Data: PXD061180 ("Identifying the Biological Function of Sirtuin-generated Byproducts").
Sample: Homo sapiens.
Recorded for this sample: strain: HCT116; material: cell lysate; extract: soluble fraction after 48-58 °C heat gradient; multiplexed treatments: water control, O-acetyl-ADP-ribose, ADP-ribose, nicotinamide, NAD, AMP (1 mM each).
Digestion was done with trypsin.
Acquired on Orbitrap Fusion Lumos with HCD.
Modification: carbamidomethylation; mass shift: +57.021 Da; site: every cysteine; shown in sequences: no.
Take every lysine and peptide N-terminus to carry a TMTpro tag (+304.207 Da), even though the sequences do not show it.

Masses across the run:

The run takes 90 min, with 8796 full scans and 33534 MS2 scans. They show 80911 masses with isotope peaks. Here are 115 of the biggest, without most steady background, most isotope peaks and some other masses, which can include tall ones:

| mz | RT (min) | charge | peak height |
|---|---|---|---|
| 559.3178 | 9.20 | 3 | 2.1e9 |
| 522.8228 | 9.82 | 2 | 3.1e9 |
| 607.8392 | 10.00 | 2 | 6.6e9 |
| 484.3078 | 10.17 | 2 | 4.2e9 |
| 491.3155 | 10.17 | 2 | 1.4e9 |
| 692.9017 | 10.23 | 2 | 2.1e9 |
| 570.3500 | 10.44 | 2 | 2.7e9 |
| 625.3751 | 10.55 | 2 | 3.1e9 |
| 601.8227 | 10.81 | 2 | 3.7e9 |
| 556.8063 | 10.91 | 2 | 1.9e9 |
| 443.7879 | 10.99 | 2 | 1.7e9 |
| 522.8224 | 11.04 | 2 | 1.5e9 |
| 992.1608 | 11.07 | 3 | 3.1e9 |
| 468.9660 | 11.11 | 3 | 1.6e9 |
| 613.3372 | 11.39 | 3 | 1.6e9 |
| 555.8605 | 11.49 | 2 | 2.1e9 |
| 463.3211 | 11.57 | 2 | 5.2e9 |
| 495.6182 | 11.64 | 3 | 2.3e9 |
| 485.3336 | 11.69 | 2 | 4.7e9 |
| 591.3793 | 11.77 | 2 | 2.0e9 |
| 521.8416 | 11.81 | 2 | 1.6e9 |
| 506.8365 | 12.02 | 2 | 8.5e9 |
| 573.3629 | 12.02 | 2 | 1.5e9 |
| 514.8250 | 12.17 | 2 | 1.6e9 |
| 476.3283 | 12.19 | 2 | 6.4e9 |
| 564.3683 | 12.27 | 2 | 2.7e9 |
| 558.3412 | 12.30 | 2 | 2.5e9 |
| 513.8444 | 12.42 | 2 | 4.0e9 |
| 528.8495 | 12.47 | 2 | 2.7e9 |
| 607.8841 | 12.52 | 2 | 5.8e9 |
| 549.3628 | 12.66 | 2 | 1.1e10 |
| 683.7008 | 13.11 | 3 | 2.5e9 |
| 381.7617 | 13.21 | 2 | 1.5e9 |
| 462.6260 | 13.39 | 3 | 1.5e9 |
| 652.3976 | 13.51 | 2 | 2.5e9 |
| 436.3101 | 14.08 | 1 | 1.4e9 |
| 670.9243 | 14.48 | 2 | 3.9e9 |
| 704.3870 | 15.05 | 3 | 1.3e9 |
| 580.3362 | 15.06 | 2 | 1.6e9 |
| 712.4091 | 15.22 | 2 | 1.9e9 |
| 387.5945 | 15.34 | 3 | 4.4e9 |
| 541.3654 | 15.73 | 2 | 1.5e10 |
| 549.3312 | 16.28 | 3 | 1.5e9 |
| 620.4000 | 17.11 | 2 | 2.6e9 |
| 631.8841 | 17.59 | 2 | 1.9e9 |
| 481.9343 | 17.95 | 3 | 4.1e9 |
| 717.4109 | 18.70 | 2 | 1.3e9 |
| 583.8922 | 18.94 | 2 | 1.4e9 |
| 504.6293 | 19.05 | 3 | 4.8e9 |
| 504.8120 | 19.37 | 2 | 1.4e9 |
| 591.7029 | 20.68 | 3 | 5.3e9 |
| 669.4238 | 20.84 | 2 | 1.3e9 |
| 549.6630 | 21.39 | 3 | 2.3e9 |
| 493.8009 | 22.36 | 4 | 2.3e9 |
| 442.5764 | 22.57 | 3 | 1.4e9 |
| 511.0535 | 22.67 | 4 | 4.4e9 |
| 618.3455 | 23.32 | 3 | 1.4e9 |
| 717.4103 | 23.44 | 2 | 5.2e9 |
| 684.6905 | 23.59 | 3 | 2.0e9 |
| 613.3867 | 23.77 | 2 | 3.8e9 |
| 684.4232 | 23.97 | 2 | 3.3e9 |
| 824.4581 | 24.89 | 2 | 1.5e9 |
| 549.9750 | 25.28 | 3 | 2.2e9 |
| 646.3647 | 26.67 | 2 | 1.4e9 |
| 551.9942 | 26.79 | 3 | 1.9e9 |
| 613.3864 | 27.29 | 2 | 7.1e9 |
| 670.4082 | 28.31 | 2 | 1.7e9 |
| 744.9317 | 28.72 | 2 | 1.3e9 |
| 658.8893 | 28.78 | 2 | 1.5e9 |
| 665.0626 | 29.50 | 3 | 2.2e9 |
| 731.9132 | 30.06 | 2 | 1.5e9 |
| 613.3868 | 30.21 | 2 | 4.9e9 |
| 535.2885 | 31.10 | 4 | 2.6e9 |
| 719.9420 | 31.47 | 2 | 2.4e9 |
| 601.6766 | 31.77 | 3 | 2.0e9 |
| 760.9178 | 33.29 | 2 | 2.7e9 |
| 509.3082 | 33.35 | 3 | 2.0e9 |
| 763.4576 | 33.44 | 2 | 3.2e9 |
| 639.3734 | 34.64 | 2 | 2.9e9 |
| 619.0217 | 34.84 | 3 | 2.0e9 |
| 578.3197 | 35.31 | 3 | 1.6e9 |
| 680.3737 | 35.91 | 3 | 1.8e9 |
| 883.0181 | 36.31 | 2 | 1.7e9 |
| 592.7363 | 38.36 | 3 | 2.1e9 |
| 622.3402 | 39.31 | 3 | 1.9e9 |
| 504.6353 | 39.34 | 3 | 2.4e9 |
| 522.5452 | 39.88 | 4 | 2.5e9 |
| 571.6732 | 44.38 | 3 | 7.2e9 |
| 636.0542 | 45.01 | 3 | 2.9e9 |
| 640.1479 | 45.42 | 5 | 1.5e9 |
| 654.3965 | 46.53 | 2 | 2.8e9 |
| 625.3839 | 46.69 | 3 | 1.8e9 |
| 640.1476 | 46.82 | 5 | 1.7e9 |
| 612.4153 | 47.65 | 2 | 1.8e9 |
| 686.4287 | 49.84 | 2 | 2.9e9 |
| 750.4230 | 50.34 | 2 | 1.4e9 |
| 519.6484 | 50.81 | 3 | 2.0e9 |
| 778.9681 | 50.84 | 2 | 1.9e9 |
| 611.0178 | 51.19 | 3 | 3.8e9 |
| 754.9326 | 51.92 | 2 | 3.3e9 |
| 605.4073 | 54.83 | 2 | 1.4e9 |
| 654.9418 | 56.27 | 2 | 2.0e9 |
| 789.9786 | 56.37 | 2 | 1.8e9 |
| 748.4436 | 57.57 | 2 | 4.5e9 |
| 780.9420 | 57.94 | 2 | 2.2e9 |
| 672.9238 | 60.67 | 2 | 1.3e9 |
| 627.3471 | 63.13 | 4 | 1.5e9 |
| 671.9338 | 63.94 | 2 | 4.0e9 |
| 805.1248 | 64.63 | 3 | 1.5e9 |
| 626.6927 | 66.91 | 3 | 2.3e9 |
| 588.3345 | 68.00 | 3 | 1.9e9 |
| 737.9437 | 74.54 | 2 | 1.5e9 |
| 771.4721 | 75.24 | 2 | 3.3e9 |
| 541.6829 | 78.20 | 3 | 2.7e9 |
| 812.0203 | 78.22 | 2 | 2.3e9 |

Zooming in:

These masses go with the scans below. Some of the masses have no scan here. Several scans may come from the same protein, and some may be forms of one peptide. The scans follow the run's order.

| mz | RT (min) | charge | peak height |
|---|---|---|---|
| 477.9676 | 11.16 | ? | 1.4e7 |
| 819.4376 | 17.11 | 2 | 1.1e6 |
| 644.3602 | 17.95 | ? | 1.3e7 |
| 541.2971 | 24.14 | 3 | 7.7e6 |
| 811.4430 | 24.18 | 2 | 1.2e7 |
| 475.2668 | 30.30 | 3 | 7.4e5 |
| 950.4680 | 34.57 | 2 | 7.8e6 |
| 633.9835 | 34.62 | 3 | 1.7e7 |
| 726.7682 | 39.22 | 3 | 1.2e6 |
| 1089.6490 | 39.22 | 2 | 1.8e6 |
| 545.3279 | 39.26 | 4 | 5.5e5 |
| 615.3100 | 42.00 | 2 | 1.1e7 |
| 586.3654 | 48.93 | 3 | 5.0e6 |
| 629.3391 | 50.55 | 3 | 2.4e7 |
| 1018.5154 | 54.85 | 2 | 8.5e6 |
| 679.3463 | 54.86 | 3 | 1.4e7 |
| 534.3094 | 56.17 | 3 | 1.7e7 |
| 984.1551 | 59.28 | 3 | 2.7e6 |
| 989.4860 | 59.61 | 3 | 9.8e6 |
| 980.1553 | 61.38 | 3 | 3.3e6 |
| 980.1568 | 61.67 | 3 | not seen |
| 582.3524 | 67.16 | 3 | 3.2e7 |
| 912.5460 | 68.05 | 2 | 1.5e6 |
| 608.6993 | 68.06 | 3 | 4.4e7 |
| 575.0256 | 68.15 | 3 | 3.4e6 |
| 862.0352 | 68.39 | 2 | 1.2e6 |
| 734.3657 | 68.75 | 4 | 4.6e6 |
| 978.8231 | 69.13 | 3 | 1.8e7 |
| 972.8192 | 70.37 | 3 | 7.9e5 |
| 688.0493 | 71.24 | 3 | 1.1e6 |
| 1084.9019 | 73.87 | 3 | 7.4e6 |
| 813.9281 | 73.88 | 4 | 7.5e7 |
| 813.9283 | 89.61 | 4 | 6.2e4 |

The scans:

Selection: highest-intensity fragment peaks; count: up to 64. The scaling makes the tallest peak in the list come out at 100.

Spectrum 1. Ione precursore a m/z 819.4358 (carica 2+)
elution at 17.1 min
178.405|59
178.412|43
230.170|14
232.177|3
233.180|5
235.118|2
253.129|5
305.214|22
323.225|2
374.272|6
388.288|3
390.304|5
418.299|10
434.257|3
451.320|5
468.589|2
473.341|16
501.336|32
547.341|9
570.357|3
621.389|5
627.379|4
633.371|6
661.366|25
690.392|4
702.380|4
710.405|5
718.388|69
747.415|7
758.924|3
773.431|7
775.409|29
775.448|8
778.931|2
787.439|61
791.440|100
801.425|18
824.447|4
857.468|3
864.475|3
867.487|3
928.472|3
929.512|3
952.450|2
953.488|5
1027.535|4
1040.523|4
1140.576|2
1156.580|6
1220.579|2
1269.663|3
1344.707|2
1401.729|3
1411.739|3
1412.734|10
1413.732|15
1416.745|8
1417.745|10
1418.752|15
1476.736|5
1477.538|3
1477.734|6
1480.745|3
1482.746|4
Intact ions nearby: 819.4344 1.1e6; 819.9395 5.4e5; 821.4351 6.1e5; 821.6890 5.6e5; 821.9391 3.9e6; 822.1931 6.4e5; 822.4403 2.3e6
Explained peaks:
m/z 305.214: intact tag
m/z 390.304: a1
m/z 418.299: b1
m/z 451.320: y1
m/z 547.341: b2
m/z 621.389: y3-CH4SO
m/z 710.405: b3
m/z 787.439: parent-CH4SO^2+
m/z 824.447: b4
m/z 864.475: y5-CH4SO
m/z 928.472: y5
m/z 953.488: b5
m/z 1027.535: y6-CH4SO
m/z 1040.523: b6
m/z 1156.580: y7-CH4SO
m/z 1220.579: y7
Proposed peptide: IEYNESM(ox)K (prob. 0.90)
Source protein: SWI/SNF-related matrix-associated actin-dependent regulator of chromatin subfamily E member 1 (SMARCE1, Q969G3)

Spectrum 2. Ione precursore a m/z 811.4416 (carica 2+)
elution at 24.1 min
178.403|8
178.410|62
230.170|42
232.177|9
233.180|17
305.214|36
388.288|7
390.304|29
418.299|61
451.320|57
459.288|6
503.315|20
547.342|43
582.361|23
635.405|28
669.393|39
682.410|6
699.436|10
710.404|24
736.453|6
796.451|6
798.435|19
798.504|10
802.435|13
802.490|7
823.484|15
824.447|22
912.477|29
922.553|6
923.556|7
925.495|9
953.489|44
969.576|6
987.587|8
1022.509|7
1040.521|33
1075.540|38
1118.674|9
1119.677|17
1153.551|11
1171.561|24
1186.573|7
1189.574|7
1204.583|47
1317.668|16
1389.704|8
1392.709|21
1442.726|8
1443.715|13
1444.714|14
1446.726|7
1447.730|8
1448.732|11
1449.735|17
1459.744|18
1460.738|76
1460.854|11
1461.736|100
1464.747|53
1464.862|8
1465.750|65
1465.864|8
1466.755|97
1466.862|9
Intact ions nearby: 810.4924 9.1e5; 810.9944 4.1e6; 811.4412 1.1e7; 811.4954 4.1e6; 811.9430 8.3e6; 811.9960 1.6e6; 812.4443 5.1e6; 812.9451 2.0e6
Compared with scan 1, this peptide measures about 15.99 Da lighter. Recurring here: that scan's b1, b2, b3, b4, b5, b6 and y1. Moved by the same mass: scan 1's y5 to 912.477, y7 to 1204.583.
Explained peaks:
m/z 305.214: intact tag
m/z 390.304: a1
m/z 418.299: b1
m/z 451.320: y1
m/z 547.342: b2
m/z 582.361: y2
m/z 669.393: y3
m/z 682.410: a3
m/z 710.404: b3
m/z 796.451: a4
m/z 798.435: y4
m/z 802.435: parent-H2O^2+
m/z 824.447: b4
m/z 912.477: y5
m/z 925.495: a5
m/z 953.489: b5
m/z 1022.509: b6-H2O
m/z 1040.521: b6
m/z 1075.540: y6
m/z 1153.551: b7-H2O
m/z 1171.561: b7
m/z 1186.573: y7-H2O
m/z 1204.583: y7
Proposed peptide: IEYNESMK (prob. 0.99)
Source protein: SWI/SNF-related matrix-associated actin-dependent regulator of chromatin subfamily E member 1 (SMARCE1, Q969G3)

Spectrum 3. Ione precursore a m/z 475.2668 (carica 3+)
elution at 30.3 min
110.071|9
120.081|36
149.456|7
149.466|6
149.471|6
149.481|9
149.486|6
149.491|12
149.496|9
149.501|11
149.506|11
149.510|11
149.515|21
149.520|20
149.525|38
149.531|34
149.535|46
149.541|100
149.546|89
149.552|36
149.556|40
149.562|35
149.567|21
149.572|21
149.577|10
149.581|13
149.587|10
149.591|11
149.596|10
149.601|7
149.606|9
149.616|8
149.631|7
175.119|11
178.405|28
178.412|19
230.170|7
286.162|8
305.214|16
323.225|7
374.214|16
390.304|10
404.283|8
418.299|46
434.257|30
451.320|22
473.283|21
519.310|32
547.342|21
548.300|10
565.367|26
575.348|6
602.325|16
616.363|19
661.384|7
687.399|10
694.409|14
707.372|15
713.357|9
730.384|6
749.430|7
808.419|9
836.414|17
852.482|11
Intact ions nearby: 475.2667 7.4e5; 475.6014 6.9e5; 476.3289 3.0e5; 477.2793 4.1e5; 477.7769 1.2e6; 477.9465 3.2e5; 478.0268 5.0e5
Explained peaks:
m/z 120.081: imm(F)
m/z 175.119: y1
m/z 305.214: intact tag
m/z 374.214: y3
m/z 390.304: a1
m/z 418.299: b1
m/z 473.283: y4
m/z 565.367: b2
m/z 602.325: y5
m/z 694.409: b3
m/z 713.357: y6-NH3
m/z 730.384: y6
Proposed peptide: LFEQEVAQR (prob. 0.99)
Source protein: Histone-lysine N-methyltransferase SETD2 (SETD2, Q9BYW2)

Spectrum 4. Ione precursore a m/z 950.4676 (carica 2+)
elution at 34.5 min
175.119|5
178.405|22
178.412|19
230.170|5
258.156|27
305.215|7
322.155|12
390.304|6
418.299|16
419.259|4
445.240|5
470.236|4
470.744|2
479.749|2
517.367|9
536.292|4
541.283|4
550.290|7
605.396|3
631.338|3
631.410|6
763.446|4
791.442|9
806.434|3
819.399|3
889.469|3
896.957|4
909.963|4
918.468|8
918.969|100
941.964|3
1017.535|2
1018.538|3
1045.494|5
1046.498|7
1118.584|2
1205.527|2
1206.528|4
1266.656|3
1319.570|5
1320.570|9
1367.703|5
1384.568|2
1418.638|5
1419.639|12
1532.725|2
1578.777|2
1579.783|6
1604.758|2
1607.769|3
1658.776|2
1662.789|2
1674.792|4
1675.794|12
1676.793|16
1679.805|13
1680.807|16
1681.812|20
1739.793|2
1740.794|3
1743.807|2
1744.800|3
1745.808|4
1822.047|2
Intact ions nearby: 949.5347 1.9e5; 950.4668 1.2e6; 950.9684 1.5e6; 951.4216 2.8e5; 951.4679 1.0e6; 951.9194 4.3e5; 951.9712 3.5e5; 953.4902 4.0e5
Explained peaks:
m/z 175.119: y1
m/z 258.156: y2-CH4SO
m/z 305.215: intact tag
m/z 322.155: y2
m/z 390.304: a1
m/z 418.299: b1
m/z 470.236: y4-CH4SO
m/z 517.367: b2
m/z 631.410: b3
m/z 763.446: a4
m/z 791.442: b4
m/z 819.399: y7-CH4SO
m/z 918.468: parent-CH4SO^2+
m/z 1017.535: b6
m/z 1045.494: y9-CH4SO
m/z 1118.584: b7
m/z 1205.527: y10-CH4SO
m/z 1319.570: y11-CH4SO
m/z 1418.638: y12-CH4SO
m/z 1578.777: b11
Proposed peptide: LVNCPETFTPDM(ox)R (prob. 0.90)
Source protein: Pyruvate dehydrogenase phosphatase regulatory subunit, mitochondrial (PDPR, Q8NCN5)

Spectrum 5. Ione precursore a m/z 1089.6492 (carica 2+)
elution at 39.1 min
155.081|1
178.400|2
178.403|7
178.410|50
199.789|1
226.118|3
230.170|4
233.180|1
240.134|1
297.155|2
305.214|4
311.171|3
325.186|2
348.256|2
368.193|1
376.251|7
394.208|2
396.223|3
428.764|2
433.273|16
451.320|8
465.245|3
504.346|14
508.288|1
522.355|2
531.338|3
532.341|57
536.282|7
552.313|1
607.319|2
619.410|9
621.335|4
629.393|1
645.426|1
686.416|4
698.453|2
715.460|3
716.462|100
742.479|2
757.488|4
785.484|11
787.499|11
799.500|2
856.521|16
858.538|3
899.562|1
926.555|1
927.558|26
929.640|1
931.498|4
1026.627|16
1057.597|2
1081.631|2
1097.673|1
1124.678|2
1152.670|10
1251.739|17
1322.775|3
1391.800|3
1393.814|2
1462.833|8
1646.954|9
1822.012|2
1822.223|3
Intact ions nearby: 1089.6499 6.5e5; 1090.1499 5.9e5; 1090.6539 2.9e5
Explained peaks:
m/z 155.081: int. PG
m/z 226.118: int. APG
m/z 240.134: int. AAP
m/z 297.155: int. AAPG
m/z 305.214: intact tag
m/z 311.171: int. GVPG
m/z 325.186: int. PGVA
m/z 348.256: a1
m/z 376.251: b1
m/z 394.208: int. PGAPA
m/z 396.223: int. PGVAA
m/z 433.273: b2
m/z 451.320: y1
m/z 465.245: int. PGAPAA
m/z 504.346: a3
m/z 522.355: y2
m/z 532.341: b3
m/z 619.410: y3
m/z 629.393: b4
m/z 686.416: b5
m/z 698.453: y4-H2O
m/z 716.462: y4
m/z 757.488: a6
m/z 785.484: b6
m/z 787.499: y5
m/z 856.521: b7
m/z 858.538: y6
m/z 899.562: a8
m/z 927.558: b8
m/z 1026.627: y8
m/z 1081.631: b10
m/z 1097.673: y9
m/z 1124.678: a11
m/z 1152.670: b11
m/z 1251.739: y11
m/z 1322.775: y12
m/z 1391.800: b14
m/z 1393.814: y13
m/z 1462.833: b15
m/z 1646.954: y16
Proposed peptide: AGVPGVAAPGAPAAAPPAK (prob. 0.99)
Source protein: Serine/threonine-protein kinase PLK1 (PLK1, P53350)

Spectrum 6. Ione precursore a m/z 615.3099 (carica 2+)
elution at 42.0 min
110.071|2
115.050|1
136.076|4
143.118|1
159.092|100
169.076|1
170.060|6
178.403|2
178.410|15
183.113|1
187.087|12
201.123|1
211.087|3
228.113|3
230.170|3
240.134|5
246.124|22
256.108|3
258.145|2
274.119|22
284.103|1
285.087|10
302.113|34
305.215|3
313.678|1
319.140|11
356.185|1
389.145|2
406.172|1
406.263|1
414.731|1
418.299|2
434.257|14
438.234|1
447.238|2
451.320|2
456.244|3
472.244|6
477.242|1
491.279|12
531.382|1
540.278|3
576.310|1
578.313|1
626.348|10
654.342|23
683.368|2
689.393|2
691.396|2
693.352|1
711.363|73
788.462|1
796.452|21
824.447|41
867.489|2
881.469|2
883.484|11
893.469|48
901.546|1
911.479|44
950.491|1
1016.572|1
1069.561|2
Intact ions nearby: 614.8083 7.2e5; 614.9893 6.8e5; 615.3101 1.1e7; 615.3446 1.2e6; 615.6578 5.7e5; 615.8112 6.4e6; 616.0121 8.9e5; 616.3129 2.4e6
Explained peaks:
m/z 115.050: y1-H2O
m/z 136.076: imm(Y)
m/z 159.092: imm(W)
m/z 183.113: int. LS-H2O
m/z 201.123: int. LS
m/z 240.134: int. GLS-H2O
m/z 246.124: int. SW-CO
m/z 256.108: int. SW-H2O
m/z 258.145: int. GLS
m/z 274.119: int. SW
m/z 302.113: y2-NH3
m/z 305.215: intact tag
m/z 319.140: y2
m/z 389.145: y3-NH3
m/z 406.172: y3
m/z 406.263: a1
m/z 434.257: b1
m/z 491.279: b2
m/z 626.348: a3
m/z 654.342: b3
m/z 683.368: a4
m/z 693.352: b4-H2O
m/z 711.363: b4
m/z 796.452: a5
m/z 824.447: b5
m/z 883.484: a6
m/z 893.469: b6-H2O
m/z 911.479: b6
Proposed peptide: EGYGLSWN (prob. 0.99)
Source protein: Histone-binding protein RBBP4 (RBBP4, Q09028) (or a close relative)

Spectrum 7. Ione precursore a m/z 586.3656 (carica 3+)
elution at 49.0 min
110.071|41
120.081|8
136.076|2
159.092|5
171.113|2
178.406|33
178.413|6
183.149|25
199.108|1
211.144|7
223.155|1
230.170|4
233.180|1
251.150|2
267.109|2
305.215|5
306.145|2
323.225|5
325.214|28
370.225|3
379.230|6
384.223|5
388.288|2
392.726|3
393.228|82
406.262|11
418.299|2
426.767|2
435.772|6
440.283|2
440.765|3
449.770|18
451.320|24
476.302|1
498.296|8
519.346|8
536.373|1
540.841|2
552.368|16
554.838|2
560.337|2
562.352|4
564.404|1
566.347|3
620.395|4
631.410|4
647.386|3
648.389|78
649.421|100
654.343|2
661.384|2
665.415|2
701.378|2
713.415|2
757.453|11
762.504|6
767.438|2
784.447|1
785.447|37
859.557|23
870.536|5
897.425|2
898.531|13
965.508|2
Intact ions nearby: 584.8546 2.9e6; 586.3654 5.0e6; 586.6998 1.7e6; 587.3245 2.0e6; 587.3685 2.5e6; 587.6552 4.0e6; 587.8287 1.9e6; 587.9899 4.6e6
Explained peaks:
m/z 110.071: imm(H)
m/z 171.113: int. PT-CO
m/z 183.149: int. LP-CO
m/z 199.108: int. PT
m/z 211.144: int. LP
m/z 223.155: int. HL-CO
m/z 251.150: int. HL
m/z 267.109: int. EH
m/z 305.215: intact tag
m/z 325.214: y3^2+
m/z 384.223: b4-H2O^2+
m/z 393.228: b4^2+
m/z 406.262: b1
m/z 440.765: b5-H2O^2+
m/z 449.770: b5^2+
m/z 451.320: y1
m/z 498.296: b6^2+
m/z 519.346: b2
m/z 552.368: y2
m/z 554.838: b7^2+
m/z 620.395: a3
m/z 631.410: y3-H2O
m/z 648.389: b3
m/z 649.421: y3
m/z 757.453: a4
m/z 762.504: y4
m/z 767.438: b4-H2O
m/z 785.447: b4
m/z 859.557: y5
m/z 870.536: a5
m/z 898.531: b5
Proposed peptide: TLEHLPIPTK (prob. 0.99)
Source protein: Histone-lysine N-methyltransferase SETD2 (SETD2, Q9BYW2)

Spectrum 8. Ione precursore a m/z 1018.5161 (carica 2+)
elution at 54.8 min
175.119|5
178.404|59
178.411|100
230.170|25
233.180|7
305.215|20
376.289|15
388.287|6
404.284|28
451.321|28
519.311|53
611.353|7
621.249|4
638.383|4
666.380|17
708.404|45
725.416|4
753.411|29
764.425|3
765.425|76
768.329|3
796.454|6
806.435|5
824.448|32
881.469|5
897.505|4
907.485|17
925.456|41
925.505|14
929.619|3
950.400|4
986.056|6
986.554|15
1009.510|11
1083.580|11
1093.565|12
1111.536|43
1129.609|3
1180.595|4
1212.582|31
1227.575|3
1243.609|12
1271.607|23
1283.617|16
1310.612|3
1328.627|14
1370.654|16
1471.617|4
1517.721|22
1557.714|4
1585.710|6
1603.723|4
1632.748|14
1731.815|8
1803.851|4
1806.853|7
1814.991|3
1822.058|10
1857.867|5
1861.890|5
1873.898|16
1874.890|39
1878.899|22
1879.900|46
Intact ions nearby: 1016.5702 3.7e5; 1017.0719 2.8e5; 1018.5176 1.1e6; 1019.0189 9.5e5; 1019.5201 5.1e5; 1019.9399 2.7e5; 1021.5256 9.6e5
Explained peaks:
m/z 305.215: intact tag
m/z 376.289: a1
m/z 404.284: b1
m/z 451.321: y1
m/z 519.311: b2
m/z 611.353: y2
m/z 638.383: a3
m/z 666.380: b3
m/z 708.404: y3
m/z 725.416: a4
m/z 753.411: b4
m/z 765.425: y4
m/z 796.454: a5
m/z 806.435: b5-H2O
m/z 824.448: b5
m/z 907.485: b6-H2O
m/z 925.456: y5
m/z 1009.510: parent-H2O^2+
m/z 1093.565: b7-H2O
m/z 1111.536: y6
m/z 1212.582: y7
m/z 1243.609: a8
m/z 1271.607: b8
m/z 1283.617: y8
m/z 1310.612: b9-H2O
m/z 1328.627: b9
m/z 1370.654: y9
m/z 1517.721: y10
m/z 1557.714: a11
m/z 1585.710: b11
m/z 1632.748: y11
Proposed peptide: VDFSATWCGPCK (prob. 0.99)
Source protein: Thioredoxin (TXN, P10599)

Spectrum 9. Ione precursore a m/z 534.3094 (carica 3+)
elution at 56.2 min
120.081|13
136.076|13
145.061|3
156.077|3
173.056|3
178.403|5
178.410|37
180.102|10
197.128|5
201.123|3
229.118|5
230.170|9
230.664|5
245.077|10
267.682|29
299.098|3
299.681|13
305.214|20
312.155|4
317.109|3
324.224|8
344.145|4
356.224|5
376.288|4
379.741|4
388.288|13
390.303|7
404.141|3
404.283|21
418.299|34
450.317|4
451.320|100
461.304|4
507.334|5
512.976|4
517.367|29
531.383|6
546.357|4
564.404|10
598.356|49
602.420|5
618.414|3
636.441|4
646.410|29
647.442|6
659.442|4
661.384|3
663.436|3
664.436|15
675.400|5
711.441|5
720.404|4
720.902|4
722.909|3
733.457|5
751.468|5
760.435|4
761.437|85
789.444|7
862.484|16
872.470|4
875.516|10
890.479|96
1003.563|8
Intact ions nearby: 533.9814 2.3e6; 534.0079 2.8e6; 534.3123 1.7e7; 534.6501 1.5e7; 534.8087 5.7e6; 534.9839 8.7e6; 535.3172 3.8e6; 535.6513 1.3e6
Explained peaks:
m/z 201.123: int. DL-CO
m/z 229.118: int. DL
m/z 245.077: int. DE
m/z 267.682: y2-CH4SO^2+
m/z 299.681: y2^2+
m/z 305.214: intact tag
m/z 324.224: y3-CH4SO^2+
m/z 344.145: int. DLD
m/z 356.224: y3^2+
m/z 390.303: a1
m/z 418.299: b1
m/z 451.320: y1
m/z 512.976: parent-CH4SO^3+
m/z 598.356: y2
m/z 618.414: a3
m/z 646.410: b3
m/z 647.442: y3-CH4SO
m/z 711.441: y3
m/z 761.437: b4
m/z 862.484: a5
m/z 872.470: b5-H2O
m/z 890.479: b5
m/z 1003.563: b6
Proposed peptide: IDLDELM(ox)K (prob. 0.95)
Source protein: Cotranscriptional regulator ARB2A (ARB2A, Q8WUF8)

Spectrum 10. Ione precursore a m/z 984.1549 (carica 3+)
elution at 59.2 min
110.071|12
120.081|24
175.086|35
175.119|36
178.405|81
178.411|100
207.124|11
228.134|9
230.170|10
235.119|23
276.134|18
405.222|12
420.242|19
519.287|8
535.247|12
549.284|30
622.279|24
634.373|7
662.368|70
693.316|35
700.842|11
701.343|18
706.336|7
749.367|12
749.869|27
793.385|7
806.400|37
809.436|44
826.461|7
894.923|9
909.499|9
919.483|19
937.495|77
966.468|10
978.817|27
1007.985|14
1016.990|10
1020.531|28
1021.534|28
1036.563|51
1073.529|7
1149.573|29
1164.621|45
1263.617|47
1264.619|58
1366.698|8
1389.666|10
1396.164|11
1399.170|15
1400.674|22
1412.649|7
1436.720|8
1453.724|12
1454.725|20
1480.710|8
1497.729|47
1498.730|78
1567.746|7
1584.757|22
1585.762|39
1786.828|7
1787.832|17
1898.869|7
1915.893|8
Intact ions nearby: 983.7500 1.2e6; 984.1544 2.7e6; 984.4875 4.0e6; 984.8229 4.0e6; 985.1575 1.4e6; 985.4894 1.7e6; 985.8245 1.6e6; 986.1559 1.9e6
Explained peaks:
m/z 110.071: imm(H)
m/z 120.081: imm(F)
m/z 175.119: y1
m/z 207.124: int. PH-CO
m/z 228.134: int. QV
m/z 235.119: int. PH
m/z 276.134: int. FQ
m/z 420.242: b1
m/z 535.247: y5
m/z 549.284: b2
m/z 622.279: y6
m/z 634.373: a3
m/z 662.368: b3
m/z 693.316: y7
m/z 700.842: y13^2+
m/z 701.343: y13^2+ isotope
m/z 749.367: y14^2+
m/z 806.400: y8
m/z 809.436: b4
m/z 909.499: a5
m/z 919.483: y9
m/z 937.495: b5
m/z 1007.985: b14-NH3^2+
m/z 1020.531: y10
m/z 1021.534: y10 isotope
m/z 1036.563: b6
m/z 1149.573: y11
m/z 1164.621: b7
m/z 1263.617: y12
m/z 1264.619: y12 isotope
m/z 1366.698: b8
m/z 1400.674: y13
m/z 1453.724: b9
m/z 1454.725: b9 isotope
m/z 1480.710: y14-NH3
m/z 1497.729: y14
m/z 1498.730: y14 isotope
m/z 1567.746: y15-NH3
m/z 1584.757: y15
m/z 1585.762: y15 isotope
m/z 1786.828: y16
Proposed peptide: DEIFQVQW(ox)SPHNETILASSGTDR (prob. 0.90)
Source protein: Histone-binding protein RBBP4 (RBBP4, Q09028)

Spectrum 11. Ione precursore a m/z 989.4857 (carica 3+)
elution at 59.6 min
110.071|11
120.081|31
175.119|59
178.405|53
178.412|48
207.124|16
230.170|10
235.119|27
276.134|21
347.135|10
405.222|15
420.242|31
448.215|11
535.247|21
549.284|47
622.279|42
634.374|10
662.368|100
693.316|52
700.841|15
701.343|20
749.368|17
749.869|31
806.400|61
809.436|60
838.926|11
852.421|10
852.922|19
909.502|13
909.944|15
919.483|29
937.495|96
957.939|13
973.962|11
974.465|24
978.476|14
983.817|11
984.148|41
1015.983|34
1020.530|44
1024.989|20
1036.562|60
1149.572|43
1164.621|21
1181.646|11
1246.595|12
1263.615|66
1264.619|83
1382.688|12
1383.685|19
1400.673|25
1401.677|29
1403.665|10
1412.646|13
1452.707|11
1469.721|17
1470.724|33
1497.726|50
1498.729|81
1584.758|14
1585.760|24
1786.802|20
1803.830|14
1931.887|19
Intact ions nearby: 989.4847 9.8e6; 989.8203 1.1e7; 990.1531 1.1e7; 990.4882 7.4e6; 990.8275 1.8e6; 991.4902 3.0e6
Relative to scan 10, the neutral mass is about 15.99 Da heavier. Recurring here: that scan's y10, y11, y12, y13, y13^2+, y14, y14^2+ and y15. Shifted by that mass: that scan's b8 to 1382.688, b9 to 1469.721.
Explained peaks:
m/z 110.071: imm(H)
m/z 120.081: imm(F)
m/z 175.119: y1
m/z 207.124: int. PH-CO
m/z 235.119: int. PH
m/z 276.134: int. FQ
m/z 347.135: int. QW(diox)
m/z 420.242: b1
m/z 448.215: y4
m/z 535.247: y5
m/z 549.284: b2
m/z 622.279: y6
m/z 634.374: a3
m/z 662.368: b3
m/z 693.316: y7
m/z 700.841: y13^2+
m/z 701.343: y13^2+ isotope
m/z 749.368: y14^2+
m/z 749.869: y14^2+ isotope
m/z 806.400: y8
m/z 809.436: b4
m/z 852.421: b11^2+
m/z 852.922: b11^2+ isotope
m/z 909.502: a5
m/z 919.483: y9
m/z 937.495: b5
m/z 973.962: b13^2+
m/z 974.465: b13^2+ isotope
m/z 983.817: parent-NH3^3+
m/z 1015.983: b14-NH3^2+
m/z 1020.530: y10
m/z 1036.562: b6
m/z 1149.572: y11
m/z 1164.621: b7
m/z 1246.595: y12-NH3
m/z 1263.615: y12
m/z 1264.619: y12 isotope
m/z 1382.688: b8
m/z 1383.685: b8 isotope
m/z 1400.673: y13
m/z 1401.677: y13 isotope
m/z 1452.707: b9-NH3
m/z 1469.721: b9
m/z 1497.726: y14
m/z 1498.729: y14 isotope
m/z 1584.758: y15
m/z 1585.760: y15 isotope
Proposed peptide: DEIFQVQW(diox)SPHNETILASSGTDR (prob. 0.90)
Source protein: Histone-binding protein RBBP4 (RBBP4, Q09028)

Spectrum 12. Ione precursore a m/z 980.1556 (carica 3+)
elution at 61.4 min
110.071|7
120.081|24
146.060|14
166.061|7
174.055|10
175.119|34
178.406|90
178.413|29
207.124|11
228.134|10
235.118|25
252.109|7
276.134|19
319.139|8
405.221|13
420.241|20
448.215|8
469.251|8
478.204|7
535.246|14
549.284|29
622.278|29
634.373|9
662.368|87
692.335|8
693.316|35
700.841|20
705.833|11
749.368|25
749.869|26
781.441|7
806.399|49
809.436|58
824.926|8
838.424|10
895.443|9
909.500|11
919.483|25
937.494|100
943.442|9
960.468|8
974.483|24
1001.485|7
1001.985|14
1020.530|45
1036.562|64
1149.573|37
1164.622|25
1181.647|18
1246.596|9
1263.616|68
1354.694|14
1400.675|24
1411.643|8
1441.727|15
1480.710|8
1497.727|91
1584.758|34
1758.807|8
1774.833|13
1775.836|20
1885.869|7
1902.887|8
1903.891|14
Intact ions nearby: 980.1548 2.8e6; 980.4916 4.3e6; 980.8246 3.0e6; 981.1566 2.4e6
Relative to scan 10, the neutral mass is about 12.00 Da lighter. The peaks in common include scan 10's y10, y11, y12, y13, y13^2+, y14, y14^2+ and y15. Shifted by that mass: scan 10's b8 to 1354.694, b9 to 1441.727, y16 to 1774.833.
Explained peaks:
m/z 110.071: imm(H)
m/z 120.081: imm(F)
m/z 175.119: y1
m/z 207.124: int. PH-CO
m/z 228.134: int. QV
m/z 235.118: int. PH
m/z 252.109: int. HN
m/z 276.134: int. FQ
m/z 319.139: int. QW(kyn)
m/z 420.241: b1
m/z 448.215: y4
m/z 478.204: int. PHNE
m/z 535.246: y5
m/z 549.284: b2
m/z 622.278: y6
m/z 634.373: a3
m/z 662.368: b3
m/z 692.335: y13-NH3^2+
m/z 693.316: y7
m/z 700.841: y13^2+
m/z 749.368: y14^2+
m/z 749.869: y14^2+ isotope
m/z 781.441: a4
m/z 806.399: y8
m/z 809.436: b4
m/z 838.424: b11^2+
m/z 895.443: b12^2+
m/z 909.500: a5
m/z 919.483: y9
m/z 937.494: b5
m/z 943.442: y17-NH3^2+
m/z 974.483: parent-NH3^3+
m/z 1001.485: y18^2+
m/z 1001.985: b14-NH3^2+
m/z 1020.530: y10
m/z 1036.562: b6
m/z 1149.573: y11
m/z 1164.622: b7
m/z 1246.596: y12-NH3
m/z 1263.616: y12
m/z 1354.694: b8
m/z 1400.675: y13
m/z 1441.727: b9
m/z 1480.710: y14-NH3
m/z 1497.727: y14
m/z 1584.758: y15
m/z 1774.833: y16
m/z 1775.836: y16 isotope
m/z 1885.869: y17-NH3
m/z 1902.887: y17
m/z 1903.891: y17 isotope
Proposed peptide: DEIFQVQW(kyn)SPHNETILASSGTDR (prob. 0.90)
Source protein: Histone-binding protein RBBP4 (RBBP4, Q09028)

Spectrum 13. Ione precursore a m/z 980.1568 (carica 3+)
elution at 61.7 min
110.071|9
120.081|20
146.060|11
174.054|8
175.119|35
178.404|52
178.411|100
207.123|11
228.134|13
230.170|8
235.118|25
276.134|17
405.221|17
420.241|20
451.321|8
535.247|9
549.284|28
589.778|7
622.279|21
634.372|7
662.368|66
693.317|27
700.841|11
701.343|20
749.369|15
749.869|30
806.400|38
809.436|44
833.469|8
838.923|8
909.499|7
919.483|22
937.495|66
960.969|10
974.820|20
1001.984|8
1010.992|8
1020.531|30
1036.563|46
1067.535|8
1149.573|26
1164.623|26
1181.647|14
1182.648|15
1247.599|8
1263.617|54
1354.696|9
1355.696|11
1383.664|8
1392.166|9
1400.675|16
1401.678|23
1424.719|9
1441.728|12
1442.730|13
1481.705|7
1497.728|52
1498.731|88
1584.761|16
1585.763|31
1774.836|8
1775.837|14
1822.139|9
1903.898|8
The same precursor as scan 12 and at about the same time. Shared peaks include scan 12's y11, y12, y13, y13^2+, y14, y14^2+, y15 and y16.
Explained peaks:
m/z 110.071: imm(H)
m/z 120.081: imm(F)
m/z 175.119: y1
m/z 207.123: int. PH-CO
m/z 228.134: int. QV
m/z 235.118: int. PH
m/z 276.134: int. FQ
m/z 420.241: b1
m/z 535.247: y5
m/z 549.284: b2
m/z 622.279: y6
m/z 634.372: a3
m/z 662.368: b3
m/z 693.317: y7
m/z 700.841: y13^2+
m/z 749.369: y14^2+
m/z 806.400: y8
m/z 809.436: b4
m/z 909.499: a5
m/z 919.483: y9
m/z 937.495: b5
m/z 1001.984: b14-NH3^2+
m/z 1020.531: y10
m/z 1036.563: b6
m/z 1149.573: y11
m/z 1164.623: b7
m/z 1263.617: y12
m/z 1354.696: b8
m/z 1355.696: b8 isotope
m/z 1400.675: y13
m/z 1401.678: y13 isotope
m/z 1441.728: b9
m/z 1442.730: b9 isotope
m/z 1497.728: y14
m/z 1498.731: y14 isotope
m/z 1584.761: y15
m/z 1774.836: y16
m/z 1775.837: y16 isotope
Proposed peptide: DEIFQVQW(kyn)SPHNETILASSGTDR (prob. 0.90)
Source protein: Histone-binding protein RBBP4 (RBBP4, Q09028)

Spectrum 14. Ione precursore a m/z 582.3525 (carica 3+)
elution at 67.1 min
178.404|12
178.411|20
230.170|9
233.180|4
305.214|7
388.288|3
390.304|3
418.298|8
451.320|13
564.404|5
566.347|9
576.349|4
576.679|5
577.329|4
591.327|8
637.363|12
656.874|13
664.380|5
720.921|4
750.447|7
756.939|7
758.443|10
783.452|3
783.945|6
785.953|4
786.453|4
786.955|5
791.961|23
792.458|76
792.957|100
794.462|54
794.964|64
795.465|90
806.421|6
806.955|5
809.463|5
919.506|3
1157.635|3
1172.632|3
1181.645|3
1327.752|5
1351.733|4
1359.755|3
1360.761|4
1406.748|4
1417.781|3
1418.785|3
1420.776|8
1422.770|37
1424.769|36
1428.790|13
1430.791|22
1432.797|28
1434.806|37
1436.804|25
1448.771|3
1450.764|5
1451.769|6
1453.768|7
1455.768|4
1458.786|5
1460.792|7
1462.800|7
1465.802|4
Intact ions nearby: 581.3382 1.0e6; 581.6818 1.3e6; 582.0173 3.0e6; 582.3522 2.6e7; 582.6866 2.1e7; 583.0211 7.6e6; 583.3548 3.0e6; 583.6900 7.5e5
Explained peaks: none
Proposed peptide: not identified

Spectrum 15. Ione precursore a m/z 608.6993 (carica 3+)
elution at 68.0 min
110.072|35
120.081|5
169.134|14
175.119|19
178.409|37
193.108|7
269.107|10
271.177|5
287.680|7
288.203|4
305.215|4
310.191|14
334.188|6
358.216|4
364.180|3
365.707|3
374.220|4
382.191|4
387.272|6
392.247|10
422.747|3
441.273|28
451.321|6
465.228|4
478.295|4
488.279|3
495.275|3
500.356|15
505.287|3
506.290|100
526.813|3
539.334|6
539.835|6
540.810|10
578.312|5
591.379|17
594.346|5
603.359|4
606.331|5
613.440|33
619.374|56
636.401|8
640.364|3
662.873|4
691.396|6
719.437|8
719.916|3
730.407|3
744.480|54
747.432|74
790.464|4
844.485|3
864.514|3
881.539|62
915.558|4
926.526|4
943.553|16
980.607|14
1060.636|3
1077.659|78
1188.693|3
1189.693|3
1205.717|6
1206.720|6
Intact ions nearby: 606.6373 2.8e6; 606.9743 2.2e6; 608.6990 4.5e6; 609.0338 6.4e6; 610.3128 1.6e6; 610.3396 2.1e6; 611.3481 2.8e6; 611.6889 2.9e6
Explained peaks:
m/z 110.072: imm(H)
m/z 175.119: y1
m/z 269.107: int. HM
m/z 271.177: y2-NH3
m/z 288.203: y2
m/z 305.215: intact tag
m/z 334.188: int. PVH
m/z 358.216: int. MIL
m/z 382.191: int. HMI
m/z 387.272: y3
m/z 392.247: b1
m/z 441.273: y7^2+
m/z 465.228: int. PVHM
m/z 478.295: a2
m/z 488.279: b2-H2O
m/z 495.275: int. HMIL
m/z 500.356: y4
m/z 506.290: b2
m/z 539.334: y9^2+
m/z 539.835: y9^2+ isotope
m/z 540.810: b7^2+
m/z 578.312: int. PVHMI
m/z 591.379: a3
m/z 603.359: y10^2+
m/z 606.331: b8^2+
m/z 613.440: y5
m/z 619.374: b3
m/z 662.873: b9^2+
m/z 691.396: int. PVHMIL
m/z 719.437: a4
m/z 730.407: b4-NH3
m/z 744.480: y6
m/z 747.432: b4
m/z 844.485: b5
m/z 864.514: y7-NH3
m/z 881.539: y7
m/z 915.558: a6
m/z 926.526: b6-NH3
m/z 943.553: b6
m/z 980.607: y8
m/z 1060.636: y9-NH3
m/z 1077.659: y9
m/z 1188.693: y10-NH3
m/z 1189.693: y10-NH3 isotope
m/z 1205.717: y10
m/z 1206.720: y10 isotope
Proposed peptide: SNLQPVHMILVLR (prob. 0.99)
Source protein: Coatomer subunit alpha (COPA, P53621)

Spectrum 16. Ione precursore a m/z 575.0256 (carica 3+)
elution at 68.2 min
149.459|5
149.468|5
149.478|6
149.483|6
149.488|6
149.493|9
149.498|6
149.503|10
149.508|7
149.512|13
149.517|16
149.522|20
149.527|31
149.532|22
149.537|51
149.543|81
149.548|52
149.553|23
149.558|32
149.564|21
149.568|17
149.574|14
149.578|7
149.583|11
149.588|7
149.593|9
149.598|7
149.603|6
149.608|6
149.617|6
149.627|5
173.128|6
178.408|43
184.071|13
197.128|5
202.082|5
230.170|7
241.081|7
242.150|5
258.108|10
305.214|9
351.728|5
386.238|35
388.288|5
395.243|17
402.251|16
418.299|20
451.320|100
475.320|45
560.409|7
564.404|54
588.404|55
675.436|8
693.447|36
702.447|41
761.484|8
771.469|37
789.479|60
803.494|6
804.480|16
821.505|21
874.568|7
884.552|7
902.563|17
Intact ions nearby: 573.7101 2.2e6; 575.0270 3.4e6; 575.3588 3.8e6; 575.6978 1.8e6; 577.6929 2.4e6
Explained peaks:
m/z 184.071: int. NS-H2O
m/z 202.082: int. NS
m/z 242.150: int. LQ
m/z 258.108: int. QE
m/z 305.214: intact tag
m/z 402.251: y4-H2O^2+
m/z 418.299: b1
m/z 451.320: y1
m/z 475.320: b2
m/z 560.409: a3
m/z 564.404: y2
m/z 588.404: b3
m/z 675.436: y3-H2O
m/z 693.447: y3
m/z 702.447: b4
m/z 761.484: a5
m/z 771.469: b5-H2O
m/z 789.479: b5
m/z 803.494: y4-H2O
m/z 804.480: y4-NH3
m/z 821.505: y4
m/z 874.568: a6
m/z 884.552: b6-H2O
m/z 902.563: b6
Proposed peptide: LGINSLQELK (prob. 0.99)
Source protein: Tumor protein D52 (TPD52, P55327)

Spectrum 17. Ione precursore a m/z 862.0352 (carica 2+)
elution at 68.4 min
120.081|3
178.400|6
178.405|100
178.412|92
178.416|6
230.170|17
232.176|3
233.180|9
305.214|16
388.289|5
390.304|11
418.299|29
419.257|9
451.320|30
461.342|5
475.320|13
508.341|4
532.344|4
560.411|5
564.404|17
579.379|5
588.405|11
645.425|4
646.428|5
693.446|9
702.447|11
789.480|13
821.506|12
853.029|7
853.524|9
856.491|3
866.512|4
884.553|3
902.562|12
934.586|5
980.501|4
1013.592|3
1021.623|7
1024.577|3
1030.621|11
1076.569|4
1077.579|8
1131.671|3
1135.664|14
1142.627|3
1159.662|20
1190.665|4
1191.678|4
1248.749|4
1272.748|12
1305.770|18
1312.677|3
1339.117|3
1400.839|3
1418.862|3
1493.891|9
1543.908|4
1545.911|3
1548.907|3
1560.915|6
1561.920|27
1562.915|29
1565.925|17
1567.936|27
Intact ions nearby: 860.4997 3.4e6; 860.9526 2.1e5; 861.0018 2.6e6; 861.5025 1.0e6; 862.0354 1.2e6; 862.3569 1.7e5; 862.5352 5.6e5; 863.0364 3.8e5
The same neutral mass as scan 16, at another charge and at about the same time. Shared peaks include scan 16's b3, b4, b5, b6, y1, y2, y3 and y4.
Explained peaks:
m/z 305.214: intact tag
m/z 390.304: a1
m/z 418.299: b1
m/z 451.320: y1
m/z 475.320: b2
m/z 560.411: a3
m/z 564.404: y2
m/z 588.405: b3
m/z 693.446: y3
m/z 702.447: b4
m/z 789.480: b5
m/z 821.506: y4
m/z 853.029: parent-H2O^2+
m/z 853.524: parent-NH3^2+
m/z 884.553: b6-H2O
m/z 902.562: b6
m/z 934.586: y5
m/z 1013.592: b7-NH3
m/z 1021.623: y6
m/z 1030.621: b7
m/z 1131.671: a8
m/z 1135.664: y7
m/z 1159.662: b8
m/z 1248.749: y8
m/z 1272.748: b9
m/z 1305.770: y9
Proposed peptide: LGINSLQELK (prob. 0.99)
Source protein: Tumor protein D52 (TPD52, P55327)

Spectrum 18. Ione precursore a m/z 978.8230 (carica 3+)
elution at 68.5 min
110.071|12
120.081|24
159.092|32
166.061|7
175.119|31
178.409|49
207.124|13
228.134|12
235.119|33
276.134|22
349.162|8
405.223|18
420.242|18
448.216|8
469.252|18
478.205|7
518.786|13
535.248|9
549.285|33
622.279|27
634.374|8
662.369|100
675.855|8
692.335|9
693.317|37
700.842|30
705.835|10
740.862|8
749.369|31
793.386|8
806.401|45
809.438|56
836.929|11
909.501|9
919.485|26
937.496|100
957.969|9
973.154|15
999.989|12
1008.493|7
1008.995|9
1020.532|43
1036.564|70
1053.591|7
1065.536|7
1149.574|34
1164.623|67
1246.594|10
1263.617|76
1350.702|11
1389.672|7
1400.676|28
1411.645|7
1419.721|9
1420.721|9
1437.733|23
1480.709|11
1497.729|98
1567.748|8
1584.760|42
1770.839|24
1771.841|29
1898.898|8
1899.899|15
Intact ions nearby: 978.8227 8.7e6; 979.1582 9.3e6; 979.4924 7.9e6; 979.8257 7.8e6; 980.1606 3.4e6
Compared with scan 12, the neutral mass is about 4.00 Da lighter. Recurring here: scan 12's y10, y11, y12, y13, y13^2+, y14, y14^2+ and y15. Moved by the same mass: scan 12's b8 to 1350.702, b9 to 1437.733, y16 to 1770.839, y17 to 1898.898.
Explained peaks:
m/z 110.071: imm(H)
m/z 120.081: imm(F)
m/z 159.092: imm(W)
m/z 175.119: y1
m/z 207.124: int. PH-CO
m/z 228.134: int. QV
m/z 235.119: int. PH
m/z 276.134: int. FQ
m/z 349.162: int. PHN
m/z 420.242: b1
m/z 448.216: y4
m/z 478.205: int. PHNE
m/z 535.248: y5
m/z 549.285: b2
m/z 622.279: y6
m/z 634.374: a3
m/z 662.369: b3
m/z 692.335: y13-NH3^2+
m/z 693.317: y7
m/z 700.842: y13^2+
m/z 740.862: y14-NH3^2+
m/z 749.369: y14^2+
m/z 806.401: y8
m/z 809.438: b4
m/z 909.501: a5
m/z 919.485: y9
m/z 937.496: b5
m/z 957.969: b13^2+
m/z 973.154: parent-NH3^3+
m/z 999.989: b14-NH3^2+
m/z 1008.493: b14^2+
m/z 1008.995: b14^2+ isotope
m/z 1020.532: y10
m/z 1036.564: b6
m/z 1149.574: y11
m/z 1164.623: b7
m/z 1246.594: y12-NH3
m/z 1263.617: y12
m/z 1350.702: b8
m/z 1400.676: y13
m/z 1419.721: b9-H2O
m/z 1420.721: b9-H2O isotope
m/z 1437.733: b9
m/z 1480.709: y14-NH3
m/z 1497.729: y14
m/z 1567.748: y15-NH3
m/z 1584.760: y15
m/z 1770.839: y16
m/z 1771.841: y16 isotope
m/z 1898.898: y17
m/z 1899.899: y17 isotope
Proposed peptide: DEIFQVQWSPHNETILASSGTDR (prob. 0.99)
Source protein: Histone-binding protein RBBP4 (RBBP4, Q09028)

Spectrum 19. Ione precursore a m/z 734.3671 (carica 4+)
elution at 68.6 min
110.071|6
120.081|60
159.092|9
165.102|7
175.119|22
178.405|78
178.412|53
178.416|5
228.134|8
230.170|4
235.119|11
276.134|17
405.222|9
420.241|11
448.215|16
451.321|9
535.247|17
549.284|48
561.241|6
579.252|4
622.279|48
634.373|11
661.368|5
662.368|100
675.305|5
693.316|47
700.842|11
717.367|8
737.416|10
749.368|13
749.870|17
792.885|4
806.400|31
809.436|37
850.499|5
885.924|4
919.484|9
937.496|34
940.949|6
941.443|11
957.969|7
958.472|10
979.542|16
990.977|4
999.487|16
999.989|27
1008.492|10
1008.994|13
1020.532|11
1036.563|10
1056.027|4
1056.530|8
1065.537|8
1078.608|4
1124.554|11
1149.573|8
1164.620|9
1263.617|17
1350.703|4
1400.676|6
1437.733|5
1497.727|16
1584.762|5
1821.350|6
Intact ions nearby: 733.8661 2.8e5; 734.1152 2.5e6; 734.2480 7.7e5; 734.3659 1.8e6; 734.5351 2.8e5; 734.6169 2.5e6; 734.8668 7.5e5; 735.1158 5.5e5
The same neutral mass as scan 18, in a different charge state and at about the same time. Shared peaks include that scan's y10, y11, y12, y13, y13^2+, y14, y14^2+ and y15.
Explained peaks:
m/z 110.071: imm(H)
m/z 120.081: imm(F)
m/z 159.092: imm(W)
m/z 175.119: y1
m/z 228.134: int. QV
m/z 235.119: int. PH
m/z 276.134: int. FQ
m/z 420.241: b1
m/z 448.215: y4
m/z 535.247: y5
m/z 549.284: b2
m/z 579.252: int. PHNET
m/z 622.279: y6
m/z 634.373: a3
m/z 662.368: b3
m/z 675.305: y7-H2O
m/z 693.316: y7
m/z 700.842: y13^2+
m/z 749.368: y14^2+
m/z 749.870: y14^2+ isotope
m/z 792.885: y15^2+
m/z 806.400: y8
m/z 809.436: b4
m/z 885.924: y16^2+
m/z 919.484: y9
m/z 937.496: b5
m/z 940.949: y17-H2O^2+
m/z 941.443: y17-NH3^2+
m/z 957.969: b13^2+
m/z 958.472: b13^2+ isotope
m/z 990.977: y18-NH3^2+
m/z 999.487: y18^2+
m/z 999.989: b14-NH3^2+
m/z 1008.492: b14^2+
m/z 1008.994: b14^2+ isotope
m/z 1020.532: y10
m/z 1036.563: b6
m/z 1056.027: b15-H2O^2+
m/z 1056.530: b15-NH3^2+
m/z 1149.573: y11
m/z 1164.620: b7
m/z 1263.617: y12
m/z 1350.703: b8
m/z 1400.676: y13
m/z 1437.733: b9
m/z 1497.727: y14
m/z 1584.762: y15
Proposed peptide: DEIFQVQWSPHNETILASSGTDR (prob. 0.99)
Source protein: Histone-binding protein RBBP4 (RBBP4, Q09028)

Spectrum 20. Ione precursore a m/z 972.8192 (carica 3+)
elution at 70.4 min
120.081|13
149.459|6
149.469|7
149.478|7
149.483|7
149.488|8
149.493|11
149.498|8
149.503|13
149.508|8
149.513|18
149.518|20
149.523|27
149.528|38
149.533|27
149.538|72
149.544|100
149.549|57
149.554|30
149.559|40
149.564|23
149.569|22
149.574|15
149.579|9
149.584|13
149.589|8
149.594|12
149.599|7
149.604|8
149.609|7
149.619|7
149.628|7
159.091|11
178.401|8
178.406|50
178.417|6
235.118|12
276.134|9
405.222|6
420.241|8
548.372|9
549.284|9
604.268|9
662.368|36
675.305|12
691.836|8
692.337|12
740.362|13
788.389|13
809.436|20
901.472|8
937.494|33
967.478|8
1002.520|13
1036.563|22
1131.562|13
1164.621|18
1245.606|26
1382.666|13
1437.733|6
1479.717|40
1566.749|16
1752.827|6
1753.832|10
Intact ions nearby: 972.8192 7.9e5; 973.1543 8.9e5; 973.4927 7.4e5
Explained peaks:
m/z 120.081: imm(F)
m/z 159.091: imm(W)
m/z 420.241: b1
m/z 549.284: b2
m/z 604.268: y6
m/z 662.368: b3
m/z 675.305: y7
m/z 691.836: y13^2+
m/z 692.337: int. PHNETI
m/z 740.362: y14^2+
m/z 788.389: y8
m/z 809.436: b4
m/z 901.472: y9
m/z 937.494: b5
m/z 1002.520: y10
m/z 1036.563: b6
m/z 1131.562: y11
m/z 1164.621: b7
m/z 1245.606: y12
m/z 1382.666: y13
m/z 1437.733: b9
m/z 1479.717: y14
m/z 1566.749: y15
m/z 1752.827: y16
m/z 1753.832: y16 isotope
Proposed peptide: DEIFQVQWSPHNETILASSGTD(-h2o)R (prob. 0.25); alternatively DEIFQVQWSPHNETILASSGT(-h2o)DR (prob. 0.25); alternatively DEIFQVQWSPHNETILAS(-h2o)SGTDR (prob. 0.15); alternatively DEIFQVQWSPHNETILASS(-h2o)GTDR (prob. 0.15)
Source protein: Histone-binding protein RBBP4 (RBBP4, Q09028)

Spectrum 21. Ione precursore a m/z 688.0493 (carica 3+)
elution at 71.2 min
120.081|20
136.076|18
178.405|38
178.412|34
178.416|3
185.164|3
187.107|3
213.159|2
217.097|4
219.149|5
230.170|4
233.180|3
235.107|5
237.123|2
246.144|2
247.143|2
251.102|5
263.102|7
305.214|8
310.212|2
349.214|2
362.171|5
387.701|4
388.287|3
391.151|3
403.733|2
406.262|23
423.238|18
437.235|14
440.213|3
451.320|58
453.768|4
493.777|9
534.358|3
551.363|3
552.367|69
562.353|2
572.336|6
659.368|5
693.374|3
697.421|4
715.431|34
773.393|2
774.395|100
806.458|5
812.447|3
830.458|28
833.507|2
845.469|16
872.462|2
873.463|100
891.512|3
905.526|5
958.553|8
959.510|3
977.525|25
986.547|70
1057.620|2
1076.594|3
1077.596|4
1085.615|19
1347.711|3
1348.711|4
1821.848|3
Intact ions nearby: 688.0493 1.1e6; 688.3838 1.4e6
Explained peaks:
m/z 120.081: imm(F)
m/z 136.076: imm(Y)
m/z 185.164: int. VL-CO
m/z 213.159: int. VL
m/z 219.149: int. VF-CO
m/z 235.107: int. FD-CO
m/z 247.143: int. VF
m/z 263.102: int. FD
m/z 305.214: intact tag
m/z 349.214: y3-H2O^2+
m/z 362.171: int. VFD
m/z 406.262: b1
m/z 451.320: y1
m/z 534.358: y2-H2O
m/z 552.367: y2
m/z 572.336: b3
m/z 659.368: b4
m/z 697.421: y3-H2O
m/z 715.431: y3
m/z 774.395: b5
m/z 812.447: y4-H2O
m/z 830.458: y4
m/z 845.469: a6
m/z 873.463: b6
m/z 958.553: a7
m/z 959.510: y5-H2O
m/z 977.525: y5
m/z 986.547: b7
m/z 1057.620: a8
m/z 1076.594: y6
m/z 1077.596: y6 isotope
m/z 1085.615: b8
m/z 1347.711: b10
m/z 1348.711: b10 isotope
Proposed peptide: TPS(-h2o)SDVLVFDYTK (prob. 0.45); alternatively TPSSD(-h2o)VLVFDYTK (prob. 0.20); alternatively TPSS(-h2o)DVLVFDYTK (prob. 0.20)
Source protein: Histone-binding protein RBBP4 (RBBP4, Q09028) (or a close relative)

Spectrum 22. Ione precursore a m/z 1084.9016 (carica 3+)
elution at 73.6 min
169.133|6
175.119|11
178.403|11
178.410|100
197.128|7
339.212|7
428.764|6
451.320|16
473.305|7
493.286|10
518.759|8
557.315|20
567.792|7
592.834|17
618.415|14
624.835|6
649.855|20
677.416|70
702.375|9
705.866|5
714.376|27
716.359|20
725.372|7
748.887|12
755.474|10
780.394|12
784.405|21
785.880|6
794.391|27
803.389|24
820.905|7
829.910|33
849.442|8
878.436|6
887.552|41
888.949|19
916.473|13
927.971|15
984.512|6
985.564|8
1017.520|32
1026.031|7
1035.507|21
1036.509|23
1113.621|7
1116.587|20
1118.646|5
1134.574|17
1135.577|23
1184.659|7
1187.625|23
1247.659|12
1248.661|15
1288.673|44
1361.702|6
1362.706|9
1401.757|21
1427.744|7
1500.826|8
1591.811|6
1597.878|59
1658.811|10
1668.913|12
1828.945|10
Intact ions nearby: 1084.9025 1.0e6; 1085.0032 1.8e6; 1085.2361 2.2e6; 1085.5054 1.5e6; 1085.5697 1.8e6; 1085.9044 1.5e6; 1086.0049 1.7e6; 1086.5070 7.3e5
Explained peaks:
m/z 339.212: y3^2+
m/z 451.320: y1
m/z 473.305: b2
m/z 677.416: y3
m/z 702.375: b5
m/z 849.442: b6
m/z 887.552: y5
m/z 1035.507: b8
m/z 1036.509: b8 isotope
m/z 1134.574: b9
m/z 1135.577: b9 isotope
m/z 1247.659: b10
m/z 1248.661: b10 isotope
m/z 1361.702: b11
m/z 1362.706: b11 isotope
Proposed peptide: PAGGDFGEVLNSAANASATTTEPLPEK (prob. 0.90)
Source protein: Tumor protein D52 (TPD52, P55327)

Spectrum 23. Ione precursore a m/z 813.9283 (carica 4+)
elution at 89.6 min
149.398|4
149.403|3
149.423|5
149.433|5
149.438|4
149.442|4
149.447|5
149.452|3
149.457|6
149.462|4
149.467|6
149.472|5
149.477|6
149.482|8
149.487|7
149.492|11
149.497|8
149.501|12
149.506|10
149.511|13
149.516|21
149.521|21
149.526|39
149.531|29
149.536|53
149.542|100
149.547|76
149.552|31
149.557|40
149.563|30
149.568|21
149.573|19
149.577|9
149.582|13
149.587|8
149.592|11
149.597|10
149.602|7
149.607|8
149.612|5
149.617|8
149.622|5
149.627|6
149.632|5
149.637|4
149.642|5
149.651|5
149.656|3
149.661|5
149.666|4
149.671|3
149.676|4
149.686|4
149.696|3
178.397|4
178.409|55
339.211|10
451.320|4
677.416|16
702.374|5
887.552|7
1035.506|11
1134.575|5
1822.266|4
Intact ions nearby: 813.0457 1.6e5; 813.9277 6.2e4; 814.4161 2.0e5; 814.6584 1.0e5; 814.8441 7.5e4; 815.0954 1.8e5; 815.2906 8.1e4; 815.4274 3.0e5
The same neutral mass as scan 22, at another charge, but 16 min later. Recurring here: scan 22's b5, b8, b9, y1, y3, y3^2+ and y5.
Explained peaks:
m/z 339.211: y3^2+
m/z 451.320: y1
m/z 677.416: y3
m/z 702.374: b5
m/z 887.552: y5
m/z 1035.506: b8
m/z 1134.575: b9
Proposed peptide: PAGGDFGEVLNSAANASATTTEPLPEK (prob. 0.60)
Source protein: Tumor protein D52 (TPD52, P55327), if the peptide is right

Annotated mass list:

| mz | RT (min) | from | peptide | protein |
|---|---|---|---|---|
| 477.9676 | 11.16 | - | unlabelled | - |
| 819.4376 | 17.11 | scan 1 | IEYNESM(ox)K | SMARCE1 |
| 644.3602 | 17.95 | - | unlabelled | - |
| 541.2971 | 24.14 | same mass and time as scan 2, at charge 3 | IEYNESMK | SMARCE1 |
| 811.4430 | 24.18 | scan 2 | IEYNESMK | SMARCE1 |
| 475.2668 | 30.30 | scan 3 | LFEQEVAQR | SETD2 |
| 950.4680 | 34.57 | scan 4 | LVNCPETFTPDM(ox)R | PDPR |
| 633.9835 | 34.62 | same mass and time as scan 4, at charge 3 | LVNCPETFTPDM(ox)R | PDPR |
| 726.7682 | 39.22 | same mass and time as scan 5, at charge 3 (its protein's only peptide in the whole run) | AGVPGVAAPGAPAAAPPAK | PLK1 (rests on one peptide) |
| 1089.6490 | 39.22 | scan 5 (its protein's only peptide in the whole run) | AGVPGVAAPGAPAAAPPAK | PLK1 (rests on one peptide) |
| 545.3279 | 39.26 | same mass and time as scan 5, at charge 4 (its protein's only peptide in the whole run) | AGVPGVAAPGAPAAAPPAK | PLK1 (rests on one peptide) |
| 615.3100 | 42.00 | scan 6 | EGYGLSWN | RBBP4 (or a close relative) |
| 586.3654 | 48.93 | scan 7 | TLEHLPIPTK | SETD2 |
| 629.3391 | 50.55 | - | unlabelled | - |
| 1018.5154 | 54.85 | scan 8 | VDFSATWCGPCK | TXN |
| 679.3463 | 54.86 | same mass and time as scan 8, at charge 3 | VDFSATWCGPCK | TXN |
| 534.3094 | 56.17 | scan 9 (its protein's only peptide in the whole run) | IDLDELM(ox)K | ARB2A (rests on one peptide) |
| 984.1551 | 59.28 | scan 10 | DEIFQVQW(ox)SPHNETILASSGTDR | RBBP4 |
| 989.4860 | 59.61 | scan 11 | DEIFQVQW(diox)SPHNETILASSGTDR | RBBP4 |
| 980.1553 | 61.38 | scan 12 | DEIFQVQW(kyn)SPHNETILASSGTDR | RBBP4 |
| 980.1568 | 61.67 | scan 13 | DEIFQVQW(kyn)SPHNETILASSGTDR | RBBP4 |
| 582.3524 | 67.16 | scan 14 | unlabelled | - |
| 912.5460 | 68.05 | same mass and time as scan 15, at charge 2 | SNLQPVHMILVLR | COPA |
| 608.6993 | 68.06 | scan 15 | SNLQPVHMILVLR | COPA |
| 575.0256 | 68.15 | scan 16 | LGINSLQELK | TPD52 |
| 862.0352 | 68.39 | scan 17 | LGINSLQELK | TPD52 |
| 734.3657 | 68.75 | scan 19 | DEIFQVQWSPHNETILASSGTDR | RBBP4 |
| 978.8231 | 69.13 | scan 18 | DEIFQVQWSPHNETILASSGTDR | RBBP4 |
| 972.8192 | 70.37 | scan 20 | DEIFQVQWSPHNETILASSGTD(-h2o)R (site uncertain) | RBBP4 |
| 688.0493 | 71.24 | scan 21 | TPS(-h2o)SDVLVFDYTK (site uncertain) | RBBP4 (or a close relative) |
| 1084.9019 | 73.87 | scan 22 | PAGGDFGEVLNSAANASATTTEPLPEK | TPD52 |
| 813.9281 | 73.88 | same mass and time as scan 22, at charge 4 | PAGGDFGEVLNSAANASATTTEPLPEK | TPD52 |
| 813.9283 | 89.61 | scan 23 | PAGGDFGEVLNSAANASATTTEPLPEK (uncertain) | TPD52, if the peptide is right |

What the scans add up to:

- Scans 3 and 7: 2 peptides of Histone-lysine N-methyltransferase SETD2 (SETD2, Q9BYW2). These scans cover residues 1803-1812 and 2124-2132 of its 2564 residues.
- Scans 6, 10, 11, 12, 13, 18, 19, 20 and 21: 3 peptides of Histone-binding protein RBBP4 (RBBP4, Q09028). These scans cover residues 144-156, 179-186 and 318-340 of its 425 residues. 2 of the peptides could also come from a close relative.
- Scans 16, 17 and 22: 2 peptides of Tumor protein D52 (TPD52, P55327). These scans cover residues 111-120 and 193-219 of its 224 residues. Scan 23 may belong here too.